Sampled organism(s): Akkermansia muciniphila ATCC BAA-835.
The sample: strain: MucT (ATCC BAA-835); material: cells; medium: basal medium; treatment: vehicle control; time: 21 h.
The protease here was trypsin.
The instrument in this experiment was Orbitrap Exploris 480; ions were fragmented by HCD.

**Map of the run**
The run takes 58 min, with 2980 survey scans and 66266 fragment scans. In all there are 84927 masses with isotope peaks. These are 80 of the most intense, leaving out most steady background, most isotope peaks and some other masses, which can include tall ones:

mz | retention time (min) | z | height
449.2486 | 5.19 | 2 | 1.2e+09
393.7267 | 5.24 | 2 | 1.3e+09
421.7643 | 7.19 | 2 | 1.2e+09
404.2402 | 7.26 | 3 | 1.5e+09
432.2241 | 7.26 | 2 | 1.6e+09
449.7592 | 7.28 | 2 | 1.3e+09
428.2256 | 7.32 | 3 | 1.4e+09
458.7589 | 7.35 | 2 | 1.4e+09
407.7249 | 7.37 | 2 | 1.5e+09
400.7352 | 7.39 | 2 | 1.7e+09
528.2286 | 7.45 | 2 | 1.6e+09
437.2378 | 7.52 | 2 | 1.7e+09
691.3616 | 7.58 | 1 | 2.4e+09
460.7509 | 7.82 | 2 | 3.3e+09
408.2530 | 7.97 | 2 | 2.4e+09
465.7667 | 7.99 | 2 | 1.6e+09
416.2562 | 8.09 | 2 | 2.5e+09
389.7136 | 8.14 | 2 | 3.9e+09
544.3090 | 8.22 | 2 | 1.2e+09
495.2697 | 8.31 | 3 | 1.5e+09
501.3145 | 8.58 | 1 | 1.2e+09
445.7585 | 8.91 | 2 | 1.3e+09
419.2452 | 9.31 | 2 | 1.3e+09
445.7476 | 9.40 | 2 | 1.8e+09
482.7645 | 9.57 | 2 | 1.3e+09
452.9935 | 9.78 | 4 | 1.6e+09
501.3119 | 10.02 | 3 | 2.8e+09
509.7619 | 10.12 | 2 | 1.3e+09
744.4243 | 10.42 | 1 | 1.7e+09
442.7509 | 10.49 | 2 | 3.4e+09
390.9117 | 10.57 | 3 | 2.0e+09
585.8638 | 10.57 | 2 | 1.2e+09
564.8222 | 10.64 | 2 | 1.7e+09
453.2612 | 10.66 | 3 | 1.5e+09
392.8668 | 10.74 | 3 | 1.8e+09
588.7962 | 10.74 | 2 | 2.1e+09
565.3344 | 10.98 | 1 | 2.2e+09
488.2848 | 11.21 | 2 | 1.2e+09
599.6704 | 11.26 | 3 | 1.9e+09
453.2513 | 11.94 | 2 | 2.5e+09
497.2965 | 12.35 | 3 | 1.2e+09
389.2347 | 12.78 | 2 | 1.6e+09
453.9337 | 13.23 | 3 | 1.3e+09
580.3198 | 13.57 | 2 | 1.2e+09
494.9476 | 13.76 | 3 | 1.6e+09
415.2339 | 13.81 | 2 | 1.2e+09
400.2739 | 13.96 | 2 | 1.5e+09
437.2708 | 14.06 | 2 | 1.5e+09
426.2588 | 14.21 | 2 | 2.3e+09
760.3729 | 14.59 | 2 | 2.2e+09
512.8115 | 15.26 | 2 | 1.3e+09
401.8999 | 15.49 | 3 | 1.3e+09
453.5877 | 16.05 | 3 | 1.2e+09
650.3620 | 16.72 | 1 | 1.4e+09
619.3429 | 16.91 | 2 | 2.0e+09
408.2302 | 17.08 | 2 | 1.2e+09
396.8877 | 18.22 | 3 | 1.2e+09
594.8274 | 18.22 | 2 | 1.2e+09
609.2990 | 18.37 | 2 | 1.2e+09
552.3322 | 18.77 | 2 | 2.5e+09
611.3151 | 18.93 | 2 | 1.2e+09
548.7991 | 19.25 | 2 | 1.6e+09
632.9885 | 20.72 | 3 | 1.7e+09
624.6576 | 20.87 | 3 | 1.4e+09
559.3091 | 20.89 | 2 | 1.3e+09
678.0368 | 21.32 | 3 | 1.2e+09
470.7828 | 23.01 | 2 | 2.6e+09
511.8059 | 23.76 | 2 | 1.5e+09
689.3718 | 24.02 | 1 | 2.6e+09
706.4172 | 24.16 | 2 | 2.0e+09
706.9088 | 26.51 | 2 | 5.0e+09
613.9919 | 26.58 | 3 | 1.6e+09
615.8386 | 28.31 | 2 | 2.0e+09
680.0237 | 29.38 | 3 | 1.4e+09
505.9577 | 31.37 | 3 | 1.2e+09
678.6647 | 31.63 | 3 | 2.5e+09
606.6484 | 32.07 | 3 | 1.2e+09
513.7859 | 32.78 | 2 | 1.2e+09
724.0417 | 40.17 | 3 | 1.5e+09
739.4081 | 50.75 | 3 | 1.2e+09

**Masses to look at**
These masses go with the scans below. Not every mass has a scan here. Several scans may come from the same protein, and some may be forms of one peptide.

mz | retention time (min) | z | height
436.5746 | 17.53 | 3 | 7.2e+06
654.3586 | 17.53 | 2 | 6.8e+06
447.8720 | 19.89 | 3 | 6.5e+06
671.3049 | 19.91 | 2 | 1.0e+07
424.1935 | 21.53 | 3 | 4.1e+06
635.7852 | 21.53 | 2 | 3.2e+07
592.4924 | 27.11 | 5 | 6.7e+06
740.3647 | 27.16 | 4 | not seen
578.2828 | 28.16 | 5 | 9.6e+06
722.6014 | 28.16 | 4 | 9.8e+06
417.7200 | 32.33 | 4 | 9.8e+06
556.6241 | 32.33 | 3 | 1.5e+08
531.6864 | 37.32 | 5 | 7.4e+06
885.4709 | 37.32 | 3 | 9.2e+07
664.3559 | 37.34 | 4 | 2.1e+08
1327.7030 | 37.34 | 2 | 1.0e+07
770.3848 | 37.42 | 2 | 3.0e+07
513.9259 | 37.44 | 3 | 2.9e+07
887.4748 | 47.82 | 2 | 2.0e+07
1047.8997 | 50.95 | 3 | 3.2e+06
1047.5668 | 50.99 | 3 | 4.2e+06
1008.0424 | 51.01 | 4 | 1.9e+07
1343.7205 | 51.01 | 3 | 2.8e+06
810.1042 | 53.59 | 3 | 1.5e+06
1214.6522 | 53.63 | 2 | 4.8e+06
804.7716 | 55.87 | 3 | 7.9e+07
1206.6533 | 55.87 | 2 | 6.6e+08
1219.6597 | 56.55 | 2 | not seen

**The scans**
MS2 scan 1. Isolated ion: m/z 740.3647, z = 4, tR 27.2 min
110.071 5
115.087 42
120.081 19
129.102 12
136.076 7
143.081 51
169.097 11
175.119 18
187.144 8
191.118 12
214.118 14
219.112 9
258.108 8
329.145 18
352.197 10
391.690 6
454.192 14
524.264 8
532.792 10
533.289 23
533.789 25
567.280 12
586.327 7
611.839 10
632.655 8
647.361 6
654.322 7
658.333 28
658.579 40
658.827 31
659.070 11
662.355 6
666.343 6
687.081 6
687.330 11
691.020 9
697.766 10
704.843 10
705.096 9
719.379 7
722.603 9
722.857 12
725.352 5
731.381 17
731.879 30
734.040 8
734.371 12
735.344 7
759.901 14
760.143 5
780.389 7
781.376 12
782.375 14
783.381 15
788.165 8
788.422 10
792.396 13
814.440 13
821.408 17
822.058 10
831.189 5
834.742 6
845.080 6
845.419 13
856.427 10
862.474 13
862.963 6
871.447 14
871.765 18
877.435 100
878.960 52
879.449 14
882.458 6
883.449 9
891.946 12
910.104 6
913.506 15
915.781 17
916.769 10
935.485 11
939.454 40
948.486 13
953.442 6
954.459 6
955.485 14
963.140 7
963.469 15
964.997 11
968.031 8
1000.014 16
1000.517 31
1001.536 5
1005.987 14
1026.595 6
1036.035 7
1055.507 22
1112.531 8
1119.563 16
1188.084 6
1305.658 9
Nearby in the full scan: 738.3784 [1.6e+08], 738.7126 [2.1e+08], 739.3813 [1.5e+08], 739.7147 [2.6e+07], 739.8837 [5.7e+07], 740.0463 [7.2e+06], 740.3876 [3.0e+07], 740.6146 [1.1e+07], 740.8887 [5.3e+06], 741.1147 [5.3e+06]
Likeliest peptide: AAADPASHQVDIALTRNDGTC[+71.0371]FRWSGK
Confidence: favoured
From: ROK family protein (Amuc_0590, B2UPF0), if the peptide is right
Peak labels: 877.435: y23(3+); 143.081: b2; 115.087: a2; 939.454: y25(3+); 731.879: b15(2+)+i; 1055.507: y8; 120.081: immonium F; 329.145: b4; 915.781: y24(3+); 731.381: b15(2+); 821.408: y21(3+); 1119.563: y19(2+); 963.469: y26(3+)+i; 1005.987: y17(2+); 214.118: b3; 948.486: y16(2+); 792.396: y20(3+); 845.419: y22(3+)+i; 129.102: y1-18; 722.857: b15-17(2+); 891.946: y15(2+); 687.330: y24(4+)+i; 704.843: y25(4+); 856.427: y14(2+); 705.096: y25(4+)+i; 722.603: y26(4+); 258.108: int AAD; 632.655: y16(3+); 1112.531: y9; 963.140: y26(3+); 954.459: y7; 1188.084: y20(2+); 845.080: y22(3+); 687.081: y24(4+); 110.071: immonium H

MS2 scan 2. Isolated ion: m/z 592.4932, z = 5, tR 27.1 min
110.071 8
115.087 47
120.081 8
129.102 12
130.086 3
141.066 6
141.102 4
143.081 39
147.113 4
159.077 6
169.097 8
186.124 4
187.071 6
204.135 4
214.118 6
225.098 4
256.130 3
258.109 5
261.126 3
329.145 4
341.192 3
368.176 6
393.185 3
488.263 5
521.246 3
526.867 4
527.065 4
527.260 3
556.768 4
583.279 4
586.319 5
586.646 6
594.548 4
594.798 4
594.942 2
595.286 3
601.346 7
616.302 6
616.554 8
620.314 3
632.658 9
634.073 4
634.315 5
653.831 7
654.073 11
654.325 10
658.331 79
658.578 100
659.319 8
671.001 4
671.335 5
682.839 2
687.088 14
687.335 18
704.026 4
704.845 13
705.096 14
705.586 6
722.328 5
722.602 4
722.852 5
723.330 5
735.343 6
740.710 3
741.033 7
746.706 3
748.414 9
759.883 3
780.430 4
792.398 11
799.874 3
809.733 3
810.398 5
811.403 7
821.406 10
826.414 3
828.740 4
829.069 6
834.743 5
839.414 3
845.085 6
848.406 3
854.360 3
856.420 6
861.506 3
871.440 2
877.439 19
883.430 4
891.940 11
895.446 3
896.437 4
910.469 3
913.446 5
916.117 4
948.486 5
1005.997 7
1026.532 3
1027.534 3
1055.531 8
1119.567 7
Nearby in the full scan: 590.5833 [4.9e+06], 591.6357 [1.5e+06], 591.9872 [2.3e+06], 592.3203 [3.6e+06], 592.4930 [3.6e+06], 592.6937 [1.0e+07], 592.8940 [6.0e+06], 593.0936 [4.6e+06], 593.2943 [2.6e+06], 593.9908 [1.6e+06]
Likeliest peptide: AAADPASHQVDIALTRNDGTC[+71.0371]FRWSGK
Confidence: uncertain
From: ROK family protein (Amuc_0590, B2UPF0), if the peptide is right
Peak labels: 115.087: a2; 143.081: b2; 877.439: y23(3+); 129.102: y1-18; 891.940: y15(2+); 792.398: y20(3+); 821.406: y21(3+); 632.658: y16(3+); 120.081: immonium F; 110.071: immonium H; 1055.531: y18(2+); 1005.997: y17(2+); 1119.567: y19(2+); 616.302: b18(3+); 214.118: b3; 845.085: y22(3+); 856.420: y14(2+); 258.109: int AAD; 671.335: y17(3+)+i; 722.852: b15-17(2+); 948.486: y16(2+); 556.768: y9(2+); 329.145: b4; 147.113: y1; 704.026: y18(3+); 186.124: a3; 204.135: y2; 883.430: y15-17(2+); 671.001: y17(3+); 521.246: int PASHQ; 746.706: y19(3+); 799.874: y13(2+); 130.086: y1-17; 620.314: int PASHQV; 256.130: int PAS

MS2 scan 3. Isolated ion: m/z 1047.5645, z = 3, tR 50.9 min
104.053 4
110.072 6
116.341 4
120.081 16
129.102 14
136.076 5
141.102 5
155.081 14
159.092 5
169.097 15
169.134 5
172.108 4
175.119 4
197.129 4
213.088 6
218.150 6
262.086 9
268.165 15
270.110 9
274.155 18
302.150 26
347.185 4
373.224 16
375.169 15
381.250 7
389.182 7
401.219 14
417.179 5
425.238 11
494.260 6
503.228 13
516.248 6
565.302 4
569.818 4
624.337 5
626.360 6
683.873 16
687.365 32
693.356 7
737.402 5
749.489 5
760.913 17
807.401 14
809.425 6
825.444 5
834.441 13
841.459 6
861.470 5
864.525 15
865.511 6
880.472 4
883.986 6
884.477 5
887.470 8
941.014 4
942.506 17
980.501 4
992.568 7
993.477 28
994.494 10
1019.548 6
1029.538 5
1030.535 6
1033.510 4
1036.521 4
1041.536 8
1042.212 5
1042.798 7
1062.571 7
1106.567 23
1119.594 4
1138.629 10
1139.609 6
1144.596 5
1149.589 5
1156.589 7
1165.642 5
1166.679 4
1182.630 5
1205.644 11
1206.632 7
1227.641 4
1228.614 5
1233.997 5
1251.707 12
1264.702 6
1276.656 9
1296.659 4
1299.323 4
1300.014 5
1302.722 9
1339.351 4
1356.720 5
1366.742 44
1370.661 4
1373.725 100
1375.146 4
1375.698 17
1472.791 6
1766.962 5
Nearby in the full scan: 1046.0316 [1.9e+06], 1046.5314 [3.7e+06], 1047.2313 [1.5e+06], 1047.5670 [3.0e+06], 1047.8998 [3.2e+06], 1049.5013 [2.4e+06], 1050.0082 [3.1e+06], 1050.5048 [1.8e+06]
Likeliest peptide: M[+15.9949]NIQPKITPVLDPGFVPAVLWNQAFEAK at M+1
Confidence: secure
From: ROK family protein (Amuc_0590, B2UPF0)
Peak labels: 1373.725: y12; 1366.742: b12; 687.365: y12(2+); 993.477: y8; 302.150: int PGF; 1106.567: y9; 760.913: b14(2+); 942.506: b8; 683.873: b12(2+); 120.081: immonium F; 169.097: int PA; 375.169: b3; 268.165: int VPA; 129.102: y1-18; 401.219: int PGFV; 807.401: y7; 155.081: int PG; 503.228: b4; 834.441: b15(2+); 1251.707: b11; 425.238: int PVLD; 1205.644: y10; 1138.629: b10; 262.086: b2; 1276.656: y11; 270.110: int DPG; 887.470: y16(2+); 693.356: y6; 381.250: int PAVL; 1472.791: y13; 494.260: y4; 883.986: b16(2+); 626.360: b11(2+); 218.150: y2; 841.459: b7; 213.088: int DP; 141.102: int PA-28; 1766.962: b16; 825.444: b15-18(2+); 169.134: int PV-28; 159.092: immonium W; 417.179: int DPGF; 347.185: y6(2+); 197.129: int PV; 565.302: y5; 569.818: b10(2+); 104.053: immonium M

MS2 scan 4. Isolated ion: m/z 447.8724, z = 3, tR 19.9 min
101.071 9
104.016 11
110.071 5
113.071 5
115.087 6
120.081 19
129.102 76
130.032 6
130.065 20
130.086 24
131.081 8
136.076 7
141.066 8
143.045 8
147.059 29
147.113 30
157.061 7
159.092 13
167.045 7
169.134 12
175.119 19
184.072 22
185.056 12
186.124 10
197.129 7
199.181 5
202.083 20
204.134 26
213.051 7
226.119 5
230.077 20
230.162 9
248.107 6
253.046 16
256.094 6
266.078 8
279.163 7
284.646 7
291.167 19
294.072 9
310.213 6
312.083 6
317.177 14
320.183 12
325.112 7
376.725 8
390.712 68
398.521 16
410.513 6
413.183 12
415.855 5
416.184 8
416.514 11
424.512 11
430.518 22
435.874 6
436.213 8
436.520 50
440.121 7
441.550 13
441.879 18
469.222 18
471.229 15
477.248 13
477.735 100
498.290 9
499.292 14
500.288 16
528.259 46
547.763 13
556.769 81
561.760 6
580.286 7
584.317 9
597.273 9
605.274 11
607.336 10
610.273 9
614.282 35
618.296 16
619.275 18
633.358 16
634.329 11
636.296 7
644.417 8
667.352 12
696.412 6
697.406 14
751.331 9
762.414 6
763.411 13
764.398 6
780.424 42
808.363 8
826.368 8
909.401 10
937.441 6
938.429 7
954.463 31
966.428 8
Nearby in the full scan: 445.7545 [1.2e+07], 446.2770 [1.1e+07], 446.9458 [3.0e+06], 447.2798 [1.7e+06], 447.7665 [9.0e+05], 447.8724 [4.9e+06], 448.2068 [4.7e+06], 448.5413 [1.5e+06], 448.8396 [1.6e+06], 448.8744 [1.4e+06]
Likeliest peptide: NDGTC[+71.0371]FRWSGK
Confidence: probable
From: ROK family protein (Amuc_0590, B2UPF0)
Peak labels: 477.735: y7(2+); 556.769: y9(2+); 129.102: y1-18; 390.712: y6(2+); 528.259: y8(2+); 780.424: y6; 614.282: y10(2+); 954.463: y7; 147.113: y1; 204.134: y2; 130.086: y1-17; 230.077: b2; 202.083: a2; 120.081: immonium F; 291.167: y3; 469.222: y7-17(2+); 317.177: y5(2+); 159.092: immonium W; 477.248: y4; 547.763: y9-18(2+); 605.274: y10-18(2+); 186.124: y2-18; 213.051: b2-17; 937.441: y7-17

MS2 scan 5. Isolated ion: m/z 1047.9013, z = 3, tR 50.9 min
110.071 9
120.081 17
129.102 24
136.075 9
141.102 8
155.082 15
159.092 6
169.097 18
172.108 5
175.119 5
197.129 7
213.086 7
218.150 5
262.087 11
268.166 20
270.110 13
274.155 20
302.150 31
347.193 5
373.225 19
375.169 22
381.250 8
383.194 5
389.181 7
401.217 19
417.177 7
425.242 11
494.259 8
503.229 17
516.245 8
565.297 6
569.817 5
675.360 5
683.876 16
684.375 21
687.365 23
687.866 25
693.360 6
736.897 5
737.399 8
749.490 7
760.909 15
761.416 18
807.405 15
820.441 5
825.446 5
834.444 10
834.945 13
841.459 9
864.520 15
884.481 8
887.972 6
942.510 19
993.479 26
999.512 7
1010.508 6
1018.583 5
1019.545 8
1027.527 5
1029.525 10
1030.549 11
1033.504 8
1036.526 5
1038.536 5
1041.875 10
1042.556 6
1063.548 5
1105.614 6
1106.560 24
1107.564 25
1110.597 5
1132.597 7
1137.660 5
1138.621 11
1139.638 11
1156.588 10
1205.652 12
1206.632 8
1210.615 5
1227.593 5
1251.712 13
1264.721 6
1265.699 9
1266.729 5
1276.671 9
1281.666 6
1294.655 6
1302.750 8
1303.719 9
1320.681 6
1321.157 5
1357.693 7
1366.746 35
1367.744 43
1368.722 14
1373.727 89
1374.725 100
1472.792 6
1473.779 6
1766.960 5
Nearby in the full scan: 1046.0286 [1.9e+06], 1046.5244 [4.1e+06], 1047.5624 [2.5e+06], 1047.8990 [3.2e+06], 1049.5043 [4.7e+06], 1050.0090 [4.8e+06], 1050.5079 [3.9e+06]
Likeliest peptide: M[+15.9949]NIQPKITPVLDPGFVPAVLWNQAFEAK at M+2
Confidence: secure
From: ROK family protein (Amuc_0590, B2UPF0)
Peak labels: 1374.725: y25-17(2+); 1373.727: y12; 1367.744: b12+i; 1366.746: b12; 302.150: int PGF; 993.479: y8; 1107.564: y9+i; 687.866: y12(2+)+i; 1106.560: y9; 129.102: y1-18; 687.365: y12(2+); 375.169: b3; 684.375: b12(2+)+i; 268.166: int VPA; 942.510: b8; 401.217: int PGFV; 169.097: int PA; 761.416: b14(2+)+i; 120.081: immonium F; 503.229: b4; 683.876: b12(2+); 807.405: y7; 155.082: int PG; 760.909: b14(2+); 834.945: b15(2+)+i; 270.110: int DPG; 1251.712: b11; 262.087: b2; 1138.621: b10; 425.242: int PVLD; 834.444: b15(2+); 1276.671: y11; 841.459: b7; 494.259: y4; 141.102: int PA-28; 1302.750: b12-64; 381.250: int PAVL; 737.399: y13(2+)+i; 417.177: int DPGF; 197.129: int PV; 213.086: int DP; 565.297: y5; 159.092: immonium W; 693.360: y6; 1042.556: y19-17(2+); 1472.792: y13; 825.446: b15-18(2+); 218.150: y2; 736.897: y13(2+); 1766.960: b16; 569.817: b10(2+); 383.194: int LDPG; 347.193: y3; 675.360: b12-17(2+)

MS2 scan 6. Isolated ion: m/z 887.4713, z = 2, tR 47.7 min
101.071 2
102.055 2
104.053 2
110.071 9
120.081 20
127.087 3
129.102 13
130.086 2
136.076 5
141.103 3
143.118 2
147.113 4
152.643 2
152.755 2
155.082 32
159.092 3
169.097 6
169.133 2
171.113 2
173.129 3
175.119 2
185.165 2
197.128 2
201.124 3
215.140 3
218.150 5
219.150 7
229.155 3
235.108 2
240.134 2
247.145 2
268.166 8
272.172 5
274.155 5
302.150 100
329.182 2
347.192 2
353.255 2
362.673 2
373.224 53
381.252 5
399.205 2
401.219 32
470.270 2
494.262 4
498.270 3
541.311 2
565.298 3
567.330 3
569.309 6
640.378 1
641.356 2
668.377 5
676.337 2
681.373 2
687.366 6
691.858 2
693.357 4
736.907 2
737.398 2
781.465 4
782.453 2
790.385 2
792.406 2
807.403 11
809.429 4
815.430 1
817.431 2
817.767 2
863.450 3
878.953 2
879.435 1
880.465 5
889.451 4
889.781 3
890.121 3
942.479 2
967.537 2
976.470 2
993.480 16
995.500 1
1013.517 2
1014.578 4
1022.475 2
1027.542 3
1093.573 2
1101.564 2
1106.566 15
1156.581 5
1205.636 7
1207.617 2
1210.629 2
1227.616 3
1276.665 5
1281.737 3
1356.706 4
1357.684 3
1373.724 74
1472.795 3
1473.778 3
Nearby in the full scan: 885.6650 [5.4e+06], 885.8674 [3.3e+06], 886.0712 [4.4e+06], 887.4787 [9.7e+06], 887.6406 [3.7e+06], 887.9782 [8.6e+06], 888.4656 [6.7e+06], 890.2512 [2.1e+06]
Likeliest peptide: PGFVPAVLWNQAFEAK
Confidence: secure
From: ROK family protein (Amuc_0590, B2UPF0)
Peak labels: 302.150: b3; 1373.724: y12; 373.224: a4; 401.219: b4; 155.082: b2; 120.081: immonium F; 993.480: y8; 1106.566: y9; 129.102: y1-18; 807.403: y7; 268.166: int VPA; 219.150: int FV-28; 1205.636: y10; 569.309: b6; 169.097: int PA; 687.366: y12(2+); 381.252: int PAVL; 218.150: y2; 1276.665: y11; 668.377: b7; 274.155: a3; 494.262: y4; 693.357: y6; 1356.706: y12-17; 147.113: y1; 781.465: b8; 565.298: y5; 498.270: b5; 567.330: int PAVLW; 127.087: a2; 141.103: int PA-28; 159.092: immonium W; 1472.795: y13; 201.124: y2-17; 329.182: y3-18; 143.118: int AV-28; 347.192: y3; 967.537: b9; 171.113: int AV; 101.071: immonium Q; 681.373: int PAVLWN; 197.128: int VP; 130.086: y1-17; 169.133: int VP-28; 878.953: p-17(2+); 247.145: int FV; 541.311: a6; 102.055: immonium E; 676.337: y6-17; 640.378: a7

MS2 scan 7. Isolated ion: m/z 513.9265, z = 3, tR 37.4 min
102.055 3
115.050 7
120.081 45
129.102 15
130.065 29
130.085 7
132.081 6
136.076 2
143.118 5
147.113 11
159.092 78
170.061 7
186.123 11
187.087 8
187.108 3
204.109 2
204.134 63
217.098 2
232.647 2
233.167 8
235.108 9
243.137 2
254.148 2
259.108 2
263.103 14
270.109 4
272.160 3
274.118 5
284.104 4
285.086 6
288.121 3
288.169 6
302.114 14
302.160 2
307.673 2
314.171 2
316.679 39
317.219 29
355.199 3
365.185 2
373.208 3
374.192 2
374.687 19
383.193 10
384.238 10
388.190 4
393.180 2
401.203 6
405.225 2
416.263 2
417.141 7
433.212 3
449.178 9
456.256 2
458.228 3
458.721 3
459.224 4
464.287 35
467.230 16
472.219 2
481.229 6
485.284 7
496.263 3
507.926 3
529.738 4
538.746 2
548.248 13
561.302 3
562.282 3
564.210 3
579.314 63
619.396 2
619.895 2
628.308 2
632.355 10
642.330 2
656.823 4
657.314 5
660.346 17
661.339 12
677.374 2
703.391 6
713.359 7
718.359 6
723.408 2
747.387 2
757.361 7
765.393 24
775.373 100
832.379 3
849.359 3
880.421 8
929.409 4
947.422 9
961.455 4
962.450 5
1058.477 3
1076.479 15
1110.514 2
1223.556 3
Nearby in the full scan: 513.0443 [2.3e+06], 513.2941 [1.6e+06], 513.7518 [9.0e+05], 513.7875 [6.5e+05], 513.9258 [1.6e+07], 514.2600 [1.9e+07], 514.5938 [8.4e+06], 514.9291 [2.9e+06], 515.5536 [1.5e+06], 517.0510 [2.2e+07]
Likeliest peptide: GGIREFDWDFIGK
Confidence: secure
From: ROK family protein (Amuc_0590, B2UPF0)
Peak labels: 775.373: b7; 159.092: immonium W; 579.314: y5; 204.134: y2; 120.081: immonium F; 464.287: y4; 317.219: y3; 765.393: y6; 374.687: y6-17(2+); 660.346: b6; 129.102: y1-18; 1076.479: b9; 263.103: int FD; 302.114: int DW; 548.248: int REFD; 147.113: y1; 186.123: y2-18; 384.238: b4; 632.355: a6; 235.108: int FD-28; 880.421: y7; 130.085: y1-17; 417.141: int DWD; 115.050: b2; 713.359: y11(2+); 757.361: b7-18; 481.229: b8(2+); 274.118: int DW-28; 529.738: b9-18(2+); 388.190: b7(2+); 961.455: b8; 656.823: y10(2+); 102.055: immonium E; 562.282: y5-17; 507.926: p-18(3+); 1058.477: b9-18; 1223.556: b10; 187.108: y2-17; 561.302: y5-18; 564.210: int FDWD; 538.746: b9(2+); 642.330: b6-18; 747.387: y6-18; 472.219: b8-18(2+); 374.192: y6-18(2+); 456.256: int GIRE; 232.647: y4(2+)

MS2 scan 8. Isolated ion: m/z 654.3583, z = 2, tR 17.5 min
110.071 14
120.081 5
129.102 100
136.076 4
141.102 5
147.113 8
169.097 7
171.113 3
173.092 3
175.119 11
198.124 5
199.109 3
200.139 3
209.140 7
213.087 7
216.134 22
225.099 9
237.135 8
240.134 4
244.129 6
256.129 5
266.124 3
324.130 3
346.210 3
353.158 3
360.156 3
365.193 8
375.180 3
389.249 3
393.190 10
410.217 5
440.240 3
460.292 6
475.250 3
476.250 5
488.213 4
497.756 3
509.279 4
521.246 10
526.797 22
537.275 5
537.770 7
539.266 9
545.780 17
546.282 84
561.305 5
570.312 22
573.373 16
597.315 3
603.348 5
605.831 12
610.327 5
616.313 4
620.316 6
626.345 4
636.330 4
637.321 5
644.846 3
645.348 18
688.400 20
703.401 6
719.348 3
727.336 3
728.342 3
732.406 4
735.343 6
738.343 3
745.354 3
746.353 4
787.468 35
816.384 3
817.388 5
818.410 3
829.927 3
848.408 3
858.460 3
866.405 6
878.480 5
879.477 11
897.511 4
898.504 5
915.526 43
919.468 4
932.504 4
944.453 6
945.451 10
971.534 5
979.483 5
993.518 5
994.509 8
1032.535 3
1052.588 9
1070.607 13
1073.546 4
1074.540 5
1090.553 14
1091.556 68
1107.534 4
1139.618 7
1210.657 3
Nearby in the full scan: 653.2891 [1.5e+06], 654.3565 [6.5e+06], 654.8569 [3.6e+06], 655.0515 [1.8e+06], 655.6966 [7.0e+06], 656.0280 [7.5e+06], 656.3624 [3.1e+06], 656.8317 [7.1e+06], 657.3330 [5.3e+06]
Likeliest peptide: PASHQVDIALTR
Confidence: secure
From: ROK family protein (Amuc_0590, B2UPF0)
Peak labels: 915.526: y8; 787.468: y7; 570.312: y10(2+); 526.797: y9(2+); 688.400: y6; 645.348: p-18(2+); 573.373: y5; 110.071: immonium H; 605.831: y11(2+); 175.119: y1; 521.246: b5; 393.190: b4; 1052.588: y9; 365.193: a4; 1139.618: y10; 169.097: b2; 735.343: b7; 460.292: y4; 620.316: b6; 898.504: y8-17; 561.305: y10-18(2+); 141.102: a2; 256.129: b3; 919.468: b9; 897.511: y8-18; 1210.657: y11; 353.158: int SHQ; 375.180: b4-18; 389.249: y3; 597.315: y11-17(2+)

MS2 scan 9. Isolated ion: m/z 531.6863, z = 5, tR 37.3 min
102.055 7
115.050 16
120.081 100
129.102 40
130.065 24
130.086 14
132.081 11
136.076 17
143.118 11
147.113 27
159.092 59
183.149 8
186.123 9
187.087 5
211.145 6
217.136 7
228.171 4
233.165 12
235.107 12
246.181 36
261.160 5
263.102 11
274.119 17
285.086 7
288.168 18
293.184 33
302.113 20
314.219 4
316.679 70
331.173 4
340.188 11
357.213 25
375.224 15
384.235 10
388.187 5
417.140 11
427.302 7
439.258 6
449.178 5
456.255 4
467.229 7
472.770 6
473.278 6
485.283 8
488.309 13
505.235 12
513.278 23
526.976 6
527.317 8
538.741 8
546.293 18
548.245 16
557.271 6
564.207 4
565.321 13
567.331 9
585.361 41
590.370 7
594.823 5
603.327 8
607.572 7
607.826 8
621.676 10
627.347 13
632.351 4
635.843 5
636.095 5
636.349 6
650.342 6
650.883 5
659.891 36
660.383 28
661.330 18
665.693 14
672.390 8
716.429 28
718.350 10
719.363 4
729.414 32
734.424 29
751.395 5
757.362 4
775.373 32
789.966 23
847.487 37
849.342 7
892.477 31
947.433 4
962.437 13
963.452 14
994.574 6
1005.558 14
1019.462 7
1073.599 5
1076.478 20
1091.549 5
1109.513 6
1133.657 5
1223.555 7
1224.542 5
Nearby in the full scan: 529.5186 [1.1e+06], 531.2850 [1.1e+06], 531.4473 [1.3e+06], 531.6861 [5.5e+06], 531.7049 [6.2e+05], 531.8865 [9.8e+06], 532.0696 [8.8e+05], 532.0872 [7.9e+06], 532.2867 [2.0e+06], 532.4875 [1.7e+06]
Relative to scan 7, this peptide measures about 1114.64 Da heavier. Recurring here: scan 7's b2, b4, b7, b7(2+), b9, b9(2+), b10 and y1. Shifted by that mass, divided by the ion's charge: that scan's y4(2+) to 789.966 (y14(2+) here).
Likeliest peptide: GGIREFDWDFIGKKIYGSPIEVK
Confidence: secure
From: ROK family protein (Amuc_0590, B2UPF0)
Peak labels: 120.081: immonium F; 159.092: immonium W; 585.361: y5; 129.102: y1-18; 847.487: y15(2+); 659.891: y12(2+); 246.181: y2; 293.184: y5(2+); 775.373: b7; 729.414: y7; 892.477: y8; 716.429: y13(2+); 147.113: y1; 357.213: y3-18; 513.278: b5; 789.966: y14(2+); 1076.478: b9; 302.113: int DW; 136.076: immonium Y; 274.119: int DW-28; 115.050: b2; 548.245: int REFD; 375.224: y3; 130.086: y1-17; 665.693: y17(3+); 1005.558: y9; 565.321: y15(3+); 488.309: y4; 627.347: y16(3+); 233.165: int FI-28; 235.107: int FD-28; 340.188: int PIE; 417.140: int DWD; 263.102: int FD; 384.235: b4; 186.123: int GK; 567.331: y10(2+); 538.741: b9(2+); 485.283: a5; 672.390: y6; 183.149: int PI-28; 1223.555: b10; 427.302: int IGKK; 102.055: immonium E; 526.976: y14(3+); 211.145: int PI; 439.258: int PIEV; 1133.657: y10; 388.187: b7(2+); 650.883: y12-18(2+); 449.178: int FDW; 261.160: int FI; 228.171: y2-18; 314.219: int GKK; 456.255: int GIRE; 564.207: int FDWD; 757.362: b7-18

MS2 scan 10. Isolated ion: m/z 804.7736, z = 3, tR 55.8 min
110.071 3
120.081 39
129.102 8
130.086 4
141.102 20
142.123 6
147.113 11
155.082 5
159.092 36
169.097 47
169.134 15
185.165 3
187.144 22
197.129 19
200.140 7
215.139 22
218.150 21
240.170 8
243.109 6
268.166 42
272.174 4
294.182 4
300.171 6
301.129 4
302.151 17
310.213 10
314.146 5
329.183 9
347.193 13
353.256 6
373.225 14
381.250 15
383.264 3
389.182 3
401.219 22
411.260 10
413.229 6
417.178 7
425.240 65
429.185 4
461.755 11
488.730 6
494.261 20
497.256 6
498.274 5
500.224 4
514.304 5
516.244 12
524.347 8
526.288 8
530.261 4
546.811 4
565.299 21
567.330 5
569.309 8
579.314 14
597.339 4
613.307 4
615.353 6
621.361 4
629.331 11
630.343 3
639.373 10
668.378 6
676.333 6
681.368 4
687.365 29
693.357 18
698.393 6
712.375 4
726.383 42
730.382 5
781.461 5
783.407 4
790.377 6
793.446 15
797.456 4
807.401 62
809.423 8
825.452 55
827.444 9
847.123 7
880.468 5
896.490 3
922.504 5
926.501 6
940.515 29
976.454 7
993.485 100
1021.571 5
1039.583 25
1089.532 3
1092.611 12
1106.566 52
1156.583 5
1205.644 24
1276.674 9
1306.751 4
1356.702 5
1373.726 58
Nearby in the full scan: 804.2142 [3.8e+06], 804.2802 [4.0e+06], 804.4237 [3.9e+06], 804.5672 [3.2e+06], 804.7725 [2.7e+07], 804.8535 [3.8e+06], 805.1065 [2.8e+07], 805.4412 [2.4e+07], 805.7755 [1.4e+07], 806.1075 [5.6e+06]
Relative to scan 6, this peptide measures about 638.37 Da heavier. Recurring here: that scan's y5, y6, y7, y8, y9, y11, y12 and y12(2+). Shifted by that mass: that scan's b2 to 793.446 (b8 here), b3 to 940.515 (b9 here), b4 to 1039.583 (b10 here), b7 to 1306.751 (b13 here).
Likeliest peptide: ITPVLDPGFVPAVLWNQAFEAK
Confidence: secure
From: ROK family protein (Amuc_0590, B2UPF0)
Peak labels: 993.485: y8; 425.240: int PVLD; 807.401: y7; 1373.726: y12; 1106.566: y9; 169.097: int PA; 268.166: int VPA; 120.081: immonium F; 159.092: immonium W; 940.515: b9; 687.365: y12(2+); 1039.583: b10; 215.139: b2; 187.144: a2; 401.219: int PGFV; 218.150: y2; 565.299: y5; 494.261: y4; 141.102: int PA-28; 197.129: b2-18; 693.357: y6; 302.151: int PGF; 793.446: b8; 381.250: int PAVL; 579.314: int PVLDPG; 347.193: y3; 147.113: y1; 639.373: b6; 411.260: b4; 310.213: int PVL; 1276.674: y11; 329.183: y3-18; 569.309: int PGFVPA; 129.102: y1-18; 524.347: b5; 417.178: int DPGF; 200.140: y2-18; 976.454: y8-17; 790.377: y7-17; 676.333: y6-17; 300.171: int LW; 243.109: int NQ; 488.730: y8-17(2+); 567.330: int PAVLW; 498.274: int PGFVP; 1021.571: b10-18; 922.504: b9-18; 314.146: int NQA; 155.082: int PG; 1356.702: y12-17; 130.086: y1-17; 294.182: b3-18; 621.361: b6-18; 272.174: int LW-28; 301.129: int WN; 1306.751: b13; 681.368: int PAVLWN; 500.224: int WNQA; 1089.532: y9-17; 383.264: a4

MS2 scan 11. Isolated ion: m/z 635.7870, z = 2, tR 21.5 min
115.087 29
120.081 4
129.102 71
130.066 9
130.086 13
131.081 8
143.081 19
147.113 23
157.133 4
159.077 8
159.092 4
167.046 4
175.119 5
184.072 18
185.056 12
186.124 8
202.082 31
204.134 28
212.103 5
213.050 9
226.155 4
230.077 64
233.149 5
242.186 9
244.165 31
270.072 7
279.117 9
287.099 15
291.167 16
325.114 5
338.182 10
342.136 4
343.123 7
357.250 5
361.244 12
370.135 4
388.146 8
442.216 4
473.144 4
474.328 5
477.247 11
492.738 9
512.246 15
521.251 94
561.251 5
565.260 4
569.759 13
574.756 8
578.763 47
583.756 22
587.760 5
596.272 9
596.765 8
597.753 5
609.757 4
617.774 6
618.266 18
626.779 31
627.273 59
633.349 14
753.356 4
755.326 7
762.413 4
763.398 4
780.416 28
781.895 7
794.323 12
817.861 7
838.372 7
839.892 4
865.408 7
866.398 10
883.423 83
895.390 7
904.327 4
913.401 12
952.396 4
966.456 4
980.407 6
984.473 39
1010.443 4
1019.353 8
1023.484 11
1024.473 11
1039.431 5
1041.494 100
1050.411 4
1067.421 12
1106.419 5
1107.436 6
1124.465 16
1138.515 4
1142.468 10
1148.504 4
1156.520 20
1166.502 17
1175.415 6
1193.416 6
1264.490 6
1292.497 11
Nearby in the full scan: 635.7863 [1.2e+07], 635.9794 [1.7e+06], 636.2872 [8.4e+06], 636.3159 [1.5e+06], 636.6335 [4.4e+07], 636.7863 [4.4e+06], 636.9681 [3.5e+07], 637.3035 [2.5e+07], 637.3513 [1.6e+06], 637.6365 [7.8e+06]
Against scan 4, this peptide measures about 71.04 Da lighter. Shared peaks include that scan's b2, y1, y2, y3, y4 and y6. Moved by the same mass, divided by the ion's charge: scan 4's y7 to 883.423, y7(2+) to 442.216, y8(2+) to 492.738, y9(2+) to 521.251, y10(2+) to 578.763.
Likeliest peptide: NDGTCFRWSGK
Confidence: secure
From: ROK family protein (Amuc_0590, B2UPF0)
Peak labels: 1041.494: y9; 521.251: y9(2+); 883.423: y7; 129.102: y1-18; 230.077: b2; 627.273: p-17(2+); 578.763: y10(2+); 984.473: y8; 626.779: p-18(2+); 202.082: a2; 780.416: y6; 204.134: y2; 147.113: y1; 1156.520: y10; 1124.465: b10; 291.167: y3; 512.246: y9-18(2+); 287.099: b3; 633.349: y5; 130.086: y1-17; 569.759: y10-18(2+); 794.323: b7; 1024.473: y9-17; 1023.484: y9-18; 477.247: y4; 866.398: y7-17; 213.050: b2-17; 492.738: y8(2+); 186.124: y2-18; 131.081: int GT-28; 159.077: int GT; 388.146: b4; 865.408: y7-18; 270.072: b3-17; 980.407: b8; 1107.436: b10-17; 1138.515: y10-18; 159.092: immonium W; 442.216: y7(2+); 966.456: y8-18; 1050.411: b9-17; 120.081: immonium F; 370.135: b4-18; 473.144: b5-18

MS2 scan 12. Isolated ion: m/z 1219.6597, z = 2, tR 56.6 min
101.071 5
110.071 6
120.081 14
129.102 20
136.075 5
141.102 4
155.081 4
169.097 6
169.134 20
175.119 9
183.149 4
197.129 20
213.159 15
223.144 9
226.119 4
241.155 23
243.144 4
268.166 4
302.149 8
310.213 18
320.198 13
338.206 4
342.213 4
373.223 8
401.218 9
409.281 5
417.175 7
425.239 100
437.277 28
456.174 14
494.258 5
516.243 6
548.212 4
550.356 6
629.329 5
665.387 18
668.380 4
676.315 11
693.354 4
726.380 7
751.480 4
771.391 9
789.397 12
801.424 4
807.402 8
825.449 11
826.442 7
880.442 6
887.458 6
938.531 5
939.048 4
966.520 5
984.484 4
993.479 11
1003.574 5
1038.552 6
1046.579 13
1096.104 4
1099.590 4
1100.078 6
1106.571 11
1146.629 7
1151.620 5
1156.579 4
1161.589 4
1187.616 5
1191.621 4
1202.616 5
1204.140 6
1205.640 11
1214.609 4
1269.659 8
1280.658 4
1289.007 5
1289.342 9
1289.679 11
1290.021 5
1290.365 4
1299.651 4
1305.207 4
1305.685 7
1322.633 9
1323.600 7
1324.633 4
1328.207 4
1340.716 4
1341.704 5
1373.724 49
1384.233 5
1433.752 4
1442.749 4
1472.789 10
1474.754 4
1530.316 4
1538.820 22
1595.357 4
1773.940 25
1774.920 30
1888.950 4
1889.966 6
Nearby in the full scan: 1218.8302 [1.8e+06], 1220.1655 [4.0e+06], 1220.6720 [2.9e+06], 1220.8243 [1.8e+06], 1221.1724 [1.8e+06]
Against scan 10, the neutral mass is about 26.01 Da heavier. The peaks in common include scan 10's y4, y6, y7, y8, y9 and y12. Shifted by that mass: that scan's b4 to 437.277, b5 to 550.356, b6 to 665.387, b9 to 966.520.
Likeliest peptide: [+26.0157]-ITPVLDPGFVPAVLWNQAFEAK
Confidence: probable
From: ROK family protein (Amuc_0590, B2UPF0)
Peak labels: 425.239: int PVLD; 1373.724: y12; 437.277: b4; 1773.940: y16; 241.155: b2; 129.102: y1-18; 665.387: b6; 310.213: a3; 213.159: a2; 120.081: immonium F; 320.198: b3-18; 789.397: y7-18; 993.479: y8; 1106.571: y9; 1205.640: y10; 1472.789: y13; 223.144: b2-18; 401.218: int PGFV; 302.149: int PGF; 807.402: y7; 417.175: int DPGF; 887.458: y16(2+); 1889.966: y17+i; 550.356: b5; 1187.616: y10-18; 938.531: a9; 494.258: y4; 101.071: immonium Q; 966.520: b9; 409.281: a4; 1888.950: y17; 693.354: y6; 268.166: int VPA; 1099.590: y20(2+); 801.424: y14-18(2+); 338.206: b3

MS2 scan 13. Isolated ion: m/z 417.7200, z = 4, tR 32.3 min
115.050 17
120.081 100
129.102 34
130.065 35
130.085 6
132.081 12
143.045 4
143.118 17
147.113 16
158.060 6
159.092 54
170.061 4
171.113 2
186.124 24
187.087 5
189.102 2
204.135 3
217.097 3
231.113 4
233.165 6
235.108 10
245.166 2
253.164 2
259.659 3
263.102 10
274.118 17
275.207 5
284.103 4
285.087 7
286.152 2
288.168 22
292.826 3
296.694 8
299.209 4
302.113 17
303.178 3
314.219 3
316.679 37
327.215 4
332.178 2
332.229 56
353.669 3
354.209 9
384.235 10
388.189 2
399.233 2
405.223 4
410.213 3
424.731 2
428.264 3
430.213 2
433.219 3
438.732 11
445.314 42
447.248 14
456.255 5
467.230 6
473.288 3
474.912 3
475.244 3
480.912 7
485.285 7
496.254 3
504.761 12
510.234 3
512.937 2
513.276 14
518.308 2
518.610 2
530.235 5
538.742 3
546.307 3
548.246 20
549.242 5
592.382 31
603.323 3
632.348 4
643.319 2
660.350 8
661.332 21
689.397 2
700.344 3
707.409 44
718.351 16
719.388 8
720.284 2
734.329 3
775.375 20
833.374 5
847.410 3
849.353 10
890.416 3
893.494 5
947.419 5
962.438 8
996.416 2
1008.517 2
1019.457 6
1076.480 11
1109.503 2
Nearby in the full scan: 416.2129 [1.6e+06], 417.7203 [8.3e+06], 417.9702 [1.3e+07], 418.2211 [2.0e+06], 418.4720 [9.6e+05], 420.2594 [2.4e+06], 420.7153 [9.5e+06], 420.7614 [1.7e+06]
Relative to scan 7, the neutral mass is about 128.09 Da heavier. Shared peaks include that scan's b2, b4, b6, b7, b7(2+), b9, b9(2+) and y1. Shifted by that mass, divided by the ion's charge: that scan's y2 to 332.229 (y3 here), y3 to 445.314 (y4 here), y4 to 592.382 (y5 here), y4(2+) to 296.694 (y5(2+) here), y5 to 707.409 (y6 here).
Likeliest peptide: GGIREFDWDFIGKK
Confidence: secure
From: ROK family protein (Amuc_0590, B2UPF0)
Peak labels: 120.081: immonium F; 332.229: y3; 159.092: immonium W; 707.409: y6; 445.314: y4; 129.102: y1-18; 592.382: y5; 186.124: int GK; 775.375: b7; 548.246: int REFD; 115.050: b2; 302.113: int DW; 143.118: int GI-28; 274.118: int DW-28; 147.113: y1; 447.248: y7(2+); 513.276: b5; 504.761: y8(2+); 438.732: y7-17(2+); 1076.480: b9; 235.108: int FD-28; 384.235: b4; 263.102: int FD; 354.209: y6(2+); 296.694: y5(2+); 660.350: b6; 485.285: a5; 480.912: y11(3+); 130.085: y1-17; 275.207: y2; 456.255: int GIRE; 893.494: y7; 530.235: b9-17(2+); 632.348: a6; 327.215: int GIR; 299.209: int IGK; 546.307: int IREF; 314.219: y3-18; 433.219: int REF; 496.254: b5-17; 538.742: b9(2+); 518.610: y12(3+); 1008.517: y8; 399.233: int IRE; 171.113: int GI; 286.152: int RE; 689.397: y6-18; 388.189: b7(2+); 643.319: b6-17

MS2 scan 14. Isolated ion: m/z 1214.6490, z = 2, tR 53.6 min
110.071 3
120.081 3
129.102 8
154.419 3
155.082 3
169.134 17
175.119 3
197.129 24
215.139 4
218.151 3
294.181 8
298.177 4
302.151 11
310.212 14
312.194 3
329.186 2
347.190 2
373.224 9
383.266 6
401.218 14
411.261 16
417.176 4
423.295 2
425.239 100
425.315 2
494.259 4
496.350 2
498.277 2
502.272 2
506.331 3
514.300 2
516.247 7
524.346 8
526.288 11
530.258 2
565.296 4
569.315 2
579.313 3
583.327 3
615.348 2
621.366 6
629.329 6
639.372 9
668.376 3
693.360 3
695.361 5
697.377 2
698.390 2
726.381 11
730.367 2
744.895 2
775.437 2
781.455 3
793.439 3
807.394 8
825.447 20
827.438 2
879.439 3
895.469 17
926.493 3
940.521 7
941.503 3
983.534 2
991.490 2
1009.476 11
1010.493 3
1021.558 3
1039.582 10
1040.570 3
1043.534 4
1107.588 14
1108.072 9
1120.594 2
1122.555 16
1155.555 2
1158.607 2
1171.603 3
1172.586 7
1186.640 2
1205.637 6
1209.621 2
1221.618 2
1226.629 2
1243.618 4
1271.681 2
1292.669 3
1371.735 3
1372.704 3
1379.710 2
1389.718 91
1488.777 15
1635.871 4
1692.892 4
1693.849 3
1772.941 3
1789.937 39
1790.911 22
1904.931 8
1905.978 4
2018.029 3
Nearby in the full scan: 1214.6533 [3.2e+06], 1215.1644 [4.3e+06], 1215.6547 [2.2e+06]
Relative to scan 10, the neutral mass is about 15.98 Da heavier. The peaks in common include that scan's b9, b10, y2, y3, y4, y5, y6 and y7. Shifted by that mass, divided by the ion's charge: scan 10's y8 to 1009.476, y9 to 1122.555, y11 to 1292.669, y12 to 1389.718, y12(2+) to 695.361.
Likeliest peptide: ITPVLDPGFVPAVLW[+15.9949]NQAFEAK
Confidence: probable
From: ROK family protein (Amuc_0590, B2UPF0)
Peak labels: 425.239: int PVLD; 1389.718: y12; 1789.937: y16; 197.129: b2-18; 895.469: y16(2+); 411.261: b4; 1122.555: y9; 1488.777: y13; 401.218: int PGFV; 310.212: int PVL; 1107.588: y20(2+); 1009.476: y8; 302.151: int PGF; 1039.582: b10; 639.372: b6; 129.102: y1-18; 807.394: y7; 524.346: b5; 294.181: b3-18; 1904.931: y17; 940.521: b9; 621.366: b6-18; 383.266: a4; 1205.637: p-18(2+); 695.361: y12(2+); 494.259: y4; 1635.871: y14; 1692.892: y15; 215.139: b2; 298.177: int TPV; 565.296: y5; 417.176: int DPGF; 312.194: b3; 2018.029: y18; 1372.704: y12-17; 1292.669: y11; 1021.558: b10-18; 693.360: y6; 506.331: b5-18; 155.082: int PG; 218.151: y2; 583.327: int PAVLW[+15.9949]; 579.313: int PVLDPG; 120.081: immonium F; 793.439: b8; 1221.618: y10; 496.350: a5; 347.190: y3; 329.186: y3-18; 744.895: y13(2+); 775.437: b8-18

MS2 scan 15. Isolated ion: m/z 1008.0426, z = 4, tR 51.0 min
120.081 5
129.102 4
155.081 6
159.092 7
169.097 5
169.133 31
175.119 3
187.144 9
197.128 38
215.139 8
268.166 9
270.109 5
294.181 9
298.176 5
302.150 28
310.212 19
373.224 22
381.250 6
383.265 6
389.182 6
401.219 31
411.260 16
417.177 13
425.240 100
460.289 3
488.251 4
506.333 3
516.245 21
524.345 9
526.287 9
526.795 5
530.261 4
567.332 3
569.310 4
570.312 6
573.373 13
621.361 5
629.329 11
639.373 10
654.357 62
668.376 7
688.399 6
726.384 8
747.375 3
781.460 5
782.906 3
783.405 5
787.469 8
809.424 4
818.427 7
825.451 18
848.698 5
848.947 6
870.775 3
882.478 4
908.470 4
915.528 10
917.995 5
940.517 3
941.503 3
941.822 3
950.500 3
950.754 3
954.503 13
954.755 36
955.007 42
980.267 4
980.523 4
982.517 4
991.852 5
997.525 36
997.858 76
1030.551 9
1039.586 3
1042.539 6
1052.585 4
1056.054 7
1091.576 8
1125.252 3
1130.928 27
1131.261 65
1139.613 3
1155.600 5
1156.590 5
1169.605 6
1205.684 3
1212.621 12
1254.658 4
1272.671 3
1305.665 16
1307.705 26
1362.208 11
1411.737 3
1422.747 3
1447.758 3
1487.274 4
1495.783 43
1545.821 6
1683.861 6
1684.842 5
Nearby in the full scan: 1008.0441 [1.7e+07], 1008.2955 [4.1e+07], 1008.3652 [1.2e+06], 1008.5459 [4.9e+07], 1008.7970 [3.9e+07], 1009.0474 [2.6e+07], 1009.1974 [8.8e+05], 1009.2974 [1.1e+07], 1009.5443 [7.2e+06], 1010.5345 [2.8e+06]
Relative to scan 10, the neutral mass is about 1616.84 Da heavier. Recurring here: that scan's b2, b4, b5, b6, b9 and b10. Shifted by that mass, divided by the ion's charge: scan 10's y12(2+) to 1495.783 (y28(2+) here).
Likeliest peptide: ITPVLDPGFVPAVLWNQAFEAKAAADPASHQVDIALTR
Confidence: secure
From: ROK family protein (Amuc_0590, B2UPF0)
Peak labels: 425.240: int PVLD; 997.858: y28(3+)+i; 1131.261: y32(3+)+i; 654.357: y12(2+); 1495.783: y28(2+); 955.007: y36(4+)+2i; 197.128: b2-18; 954.755: y36(4+)+i; 997.525: y28(3+); 401.219: int PGFV; 302.150: int PGF; 1130.928: y32(3+); 1307.705: y12; 310.212: int PVL; 1305.665: y24(2+); 411.260: b4; 417.177: int DPGF; 573.373: y5; 954.503: y36(4+); 1212.621: y23(2+); 1362.208: y25(2+); 639.373: b6; 915.528: y8; 1030.551: y29(3+); 268.166: int VPA; 187.144: a2; 524.345: b5; 294.181: b3-18; 215.139: b2; 1091.576: y21(2+); 787.469: y7; 818.427: y16(2+); 159.092: immonium W; 1056.054: y20(2+); 570.312: y10(2+); 383.265: a4; 688.399: y6; 155.081: int PG; 381.250: int PAVL; 120.081: immonium F; 621.361: b6-18; 783.405: y15(2+)+i; 526.795: y9(2+); 169.097: int PA; 917.995: y18(2+); 1155.600: y22(2+); 270.109: int DPG; 298.176: int TPV; 569.310: int PGFVPA; 882.478: y17(2+); 1052.585: y9; 982.517: y19(2+); 809.424: y16-18(2+); 1487.274: y28-17(2+); 908.470: y25(3+); 460.289: y4; 506.333: b5-18; 1039.586: b10; 941.503: y26(3+); 870.775: y24(3+); 1422.747: y13; 940.517: b9; 1411.737: y26(2+); 175.119: y1; 1139.613: y10; 782.906: y15(2+); 567.332: int PAVLW

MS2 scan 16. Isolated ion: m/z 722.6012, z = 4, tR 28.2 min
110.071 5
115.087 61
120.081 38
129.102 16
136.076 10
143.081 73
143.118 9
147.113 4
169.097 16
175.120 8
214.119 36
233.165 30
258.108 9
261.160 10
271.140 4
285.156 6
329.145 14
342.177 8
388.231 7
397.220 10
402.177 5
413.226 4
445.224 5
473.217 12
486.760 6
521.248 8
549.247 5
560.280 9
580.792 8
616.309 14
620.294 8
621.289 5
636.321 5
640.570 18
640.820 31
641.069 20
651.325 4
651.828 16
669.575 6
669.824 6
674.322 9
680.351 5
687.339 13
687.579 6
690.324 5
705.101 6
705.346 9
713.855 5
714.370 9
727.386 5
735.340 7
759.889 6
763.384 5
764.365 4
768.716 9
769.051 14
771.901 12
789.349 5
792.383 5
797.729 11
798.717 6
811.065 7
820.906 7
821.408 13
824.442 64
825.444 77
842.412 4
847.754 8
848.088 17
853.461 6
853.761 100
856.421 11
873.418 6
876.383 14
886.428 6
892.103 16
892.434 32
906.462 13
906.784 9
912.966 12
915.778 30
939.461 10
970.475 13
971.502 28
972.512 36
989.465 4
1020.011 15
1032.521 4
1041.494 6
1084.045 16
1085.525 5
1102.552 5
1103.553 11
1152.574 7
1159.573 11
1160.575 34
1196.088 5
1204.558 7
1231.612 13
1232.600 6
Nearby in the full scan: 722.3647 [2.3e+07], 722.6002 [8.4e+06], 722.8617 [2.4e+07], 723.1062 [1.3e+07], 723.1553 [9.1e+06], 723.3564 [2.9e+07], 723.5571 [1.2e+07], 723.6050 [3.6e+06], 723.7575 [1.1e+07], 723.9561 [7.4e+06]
Compared with scan 11, the neutral mass is about 1616.82 Da heavier. Shared peaks include that scan's y1, y9 and y9(2+).
Likeliest peptide: AAADPASHQVDIALTRNDGTCFRWSGK
Confidence: secure
From: ROK family protein (Amuc_0590, B2UPF0)
Peak labels: 853.761: y23(3+); 143.081: b2; 115.087: a2; 120.081: immonium F; 214.119: b3; 892.434: y24(3+)+i; 915.778: y25(3+); 892.103: y24(3+); 1084.045: y19(2+); 129.102: y1-18; 1020.011: y18(2+); 329.145: b4; 616.309: b18(3+); 769.051: y20(3+)+i; 970.475: y17(2+); 821.408: y22(3+); 1231.612: y22(2+); 912.966: y16(2+); 797.729: y21(3+); 856.421: y15(2+); 939.461: y26(3+); 768.716: y20(3+); 258.108: int AAD; 521.248: y9(2+); 820.906: y14(2+); 1152.574: y20(2+); 1041.494: y9; 1196.088: y21(2+); 763.384: y6-17; 110.071: immonium H; 680.351: y18(3+); 147.113: y1; 764.365: y13(2+)
Probable second peptide in the scan: FLTSTTDEPGKAHYGMIGYPLKNTLSDNGDVNR, charge 5, m/z 723.16; its peaks: 175.120: y1; 261.160: b2; 388.231: y3; 560.280: y5; 674.322: y6; 789.349: y7; 876.383: y8; 989.465: y9; 1204.558: y11

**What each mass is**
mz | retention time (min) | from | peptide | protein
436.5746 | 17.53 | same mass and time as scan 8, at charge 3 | PASHQVDIALTR | ROK family protein (B2UPF0)
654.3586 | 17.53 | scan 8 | PASHQVDIALTR | ROK family protein (B2UPF0)
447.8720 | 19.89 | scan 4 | NDGTC[+71.0371]FRWSGK | ROK family protein (B2UPF0)
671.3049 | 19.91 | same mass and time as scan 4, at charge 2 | NDGTC[+71.0371]FRWSGK | ROK family protein (B2UPF0)
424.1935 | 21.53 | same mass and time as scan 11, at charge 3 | NDGTCFRWSGK | ROK family protein (B2UPF0)
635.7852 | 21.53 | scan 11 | NDGTCFRWSGK | ROK family protein (B2UPF0)
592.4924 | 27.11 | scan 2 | AAADPASHQVDIALTRNDGTC[+71.0371]FRWSGK (uncertain) | ROK family protein (B2UPF0), if the peptide is right
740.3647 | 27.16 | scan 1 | AAADPASHQVDIALTRNDGTC[+71.0371]FRWSGK (uncertain) | ROK family protein (B2UPF0), if the peptide is right
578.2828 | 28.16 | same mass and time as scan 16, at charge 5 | AAADPASHQVDIALTRNDGTCFRWSGK | ROK family protein (B2UPF0)
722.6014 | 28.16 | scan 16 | AAADPASHQVDIALTRNDGTCFRWSGK | ROK family protein (B2UPF0)
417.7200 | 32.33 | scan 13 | GGIREFDWDFIGKK | ROK family protein (B2UPF0)
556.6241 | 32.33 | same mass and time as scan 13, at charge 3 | GGIREFDWDFIGKK | ROK family protein (B2UPF0)
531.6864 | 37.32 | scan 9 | GGIREFDWDFIGKKIYGSPIEVK | ROK family protein (B2UPF0)
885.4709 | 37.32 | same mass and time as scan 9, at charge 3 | GGIREFDWDFIGKKIYGSPIEVK | ROK family protein (B2UPF0)
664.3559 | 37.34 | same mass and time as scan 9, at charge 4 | GGIREFDWDFIGKKIYGSPIEVK | ROK family protein (B2UPF0)
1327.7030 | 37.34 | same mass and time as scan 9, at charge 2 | GGIREFDWDFIGKKIYGSPIEVK | ROK family protein (B2UPF0)
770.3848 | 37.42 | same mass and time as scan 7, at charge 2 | GGIREFDWDFIGK | ROK family protein (B2UPF0)
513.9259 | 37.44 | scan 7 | GGIREFDWDFIGK | ROK family protein (B2UPF0)
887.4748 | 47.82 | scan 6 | PGFVPAVLWNQAFEAK | ROK family protein (B2UPF0)
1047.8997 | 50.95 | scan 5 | M[+15.9949]NIQPKITPVLDPGFVPAVLWNQAFEAK at M+2 | ROK family protein (B2UPF0)
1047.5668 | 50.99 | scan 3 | M[+15.9949]NIQPKITPVLDPGFVPAVLWNQAFEAK at M+1 | ROK family protein (B2UPF0)
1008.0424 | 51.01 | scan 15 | ITPVLDPGFVPAVLWNQAFEAKAAADPASHQVDIALTR | ROK family protein (B2UPF0)
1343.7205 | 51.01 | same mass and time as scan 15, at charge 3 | ITPVLDPGFVPAVLWNQAFEAKAAADPASHQVDIALTR | ROK family protein (B2UPF0)
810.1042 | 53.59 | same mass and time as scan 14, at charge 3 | ITPVLDPGFVPAVLW[+15.9949]NQAFEAK | ROK family protein (B2UPF0)
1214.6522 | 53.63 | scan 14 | ITPVLDPGFVPAVLW[+15.9949]NQAFEAK | ROK family protein (B2UPF0)
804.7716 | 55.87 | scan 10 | ITPVLDPGFVPAVLWNQAFEAK | ROK family protein (B2UPF0)
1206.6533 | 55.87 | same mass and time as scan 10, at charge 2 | ITPVLDPGFVPAVLWNQAFEAK | ROK family protein (B2UPF0)
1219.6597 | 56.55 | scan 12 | [+26.0157]-ITPVLDPGFVPAVLWNQAFEAK | ROK family protein (B2UPF0)

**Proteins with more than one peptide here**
- Scans 3, 4, 5, 6, 7, 8, 9, 10, 11, 12, 13, 14, 15 and 16: 10 peptides of ROK family protein (Amuc_0590, B2UPF0). These scans cover residues 1-55 and 106-128 of its 460 residues. Scans 1 and 2 may belong here too.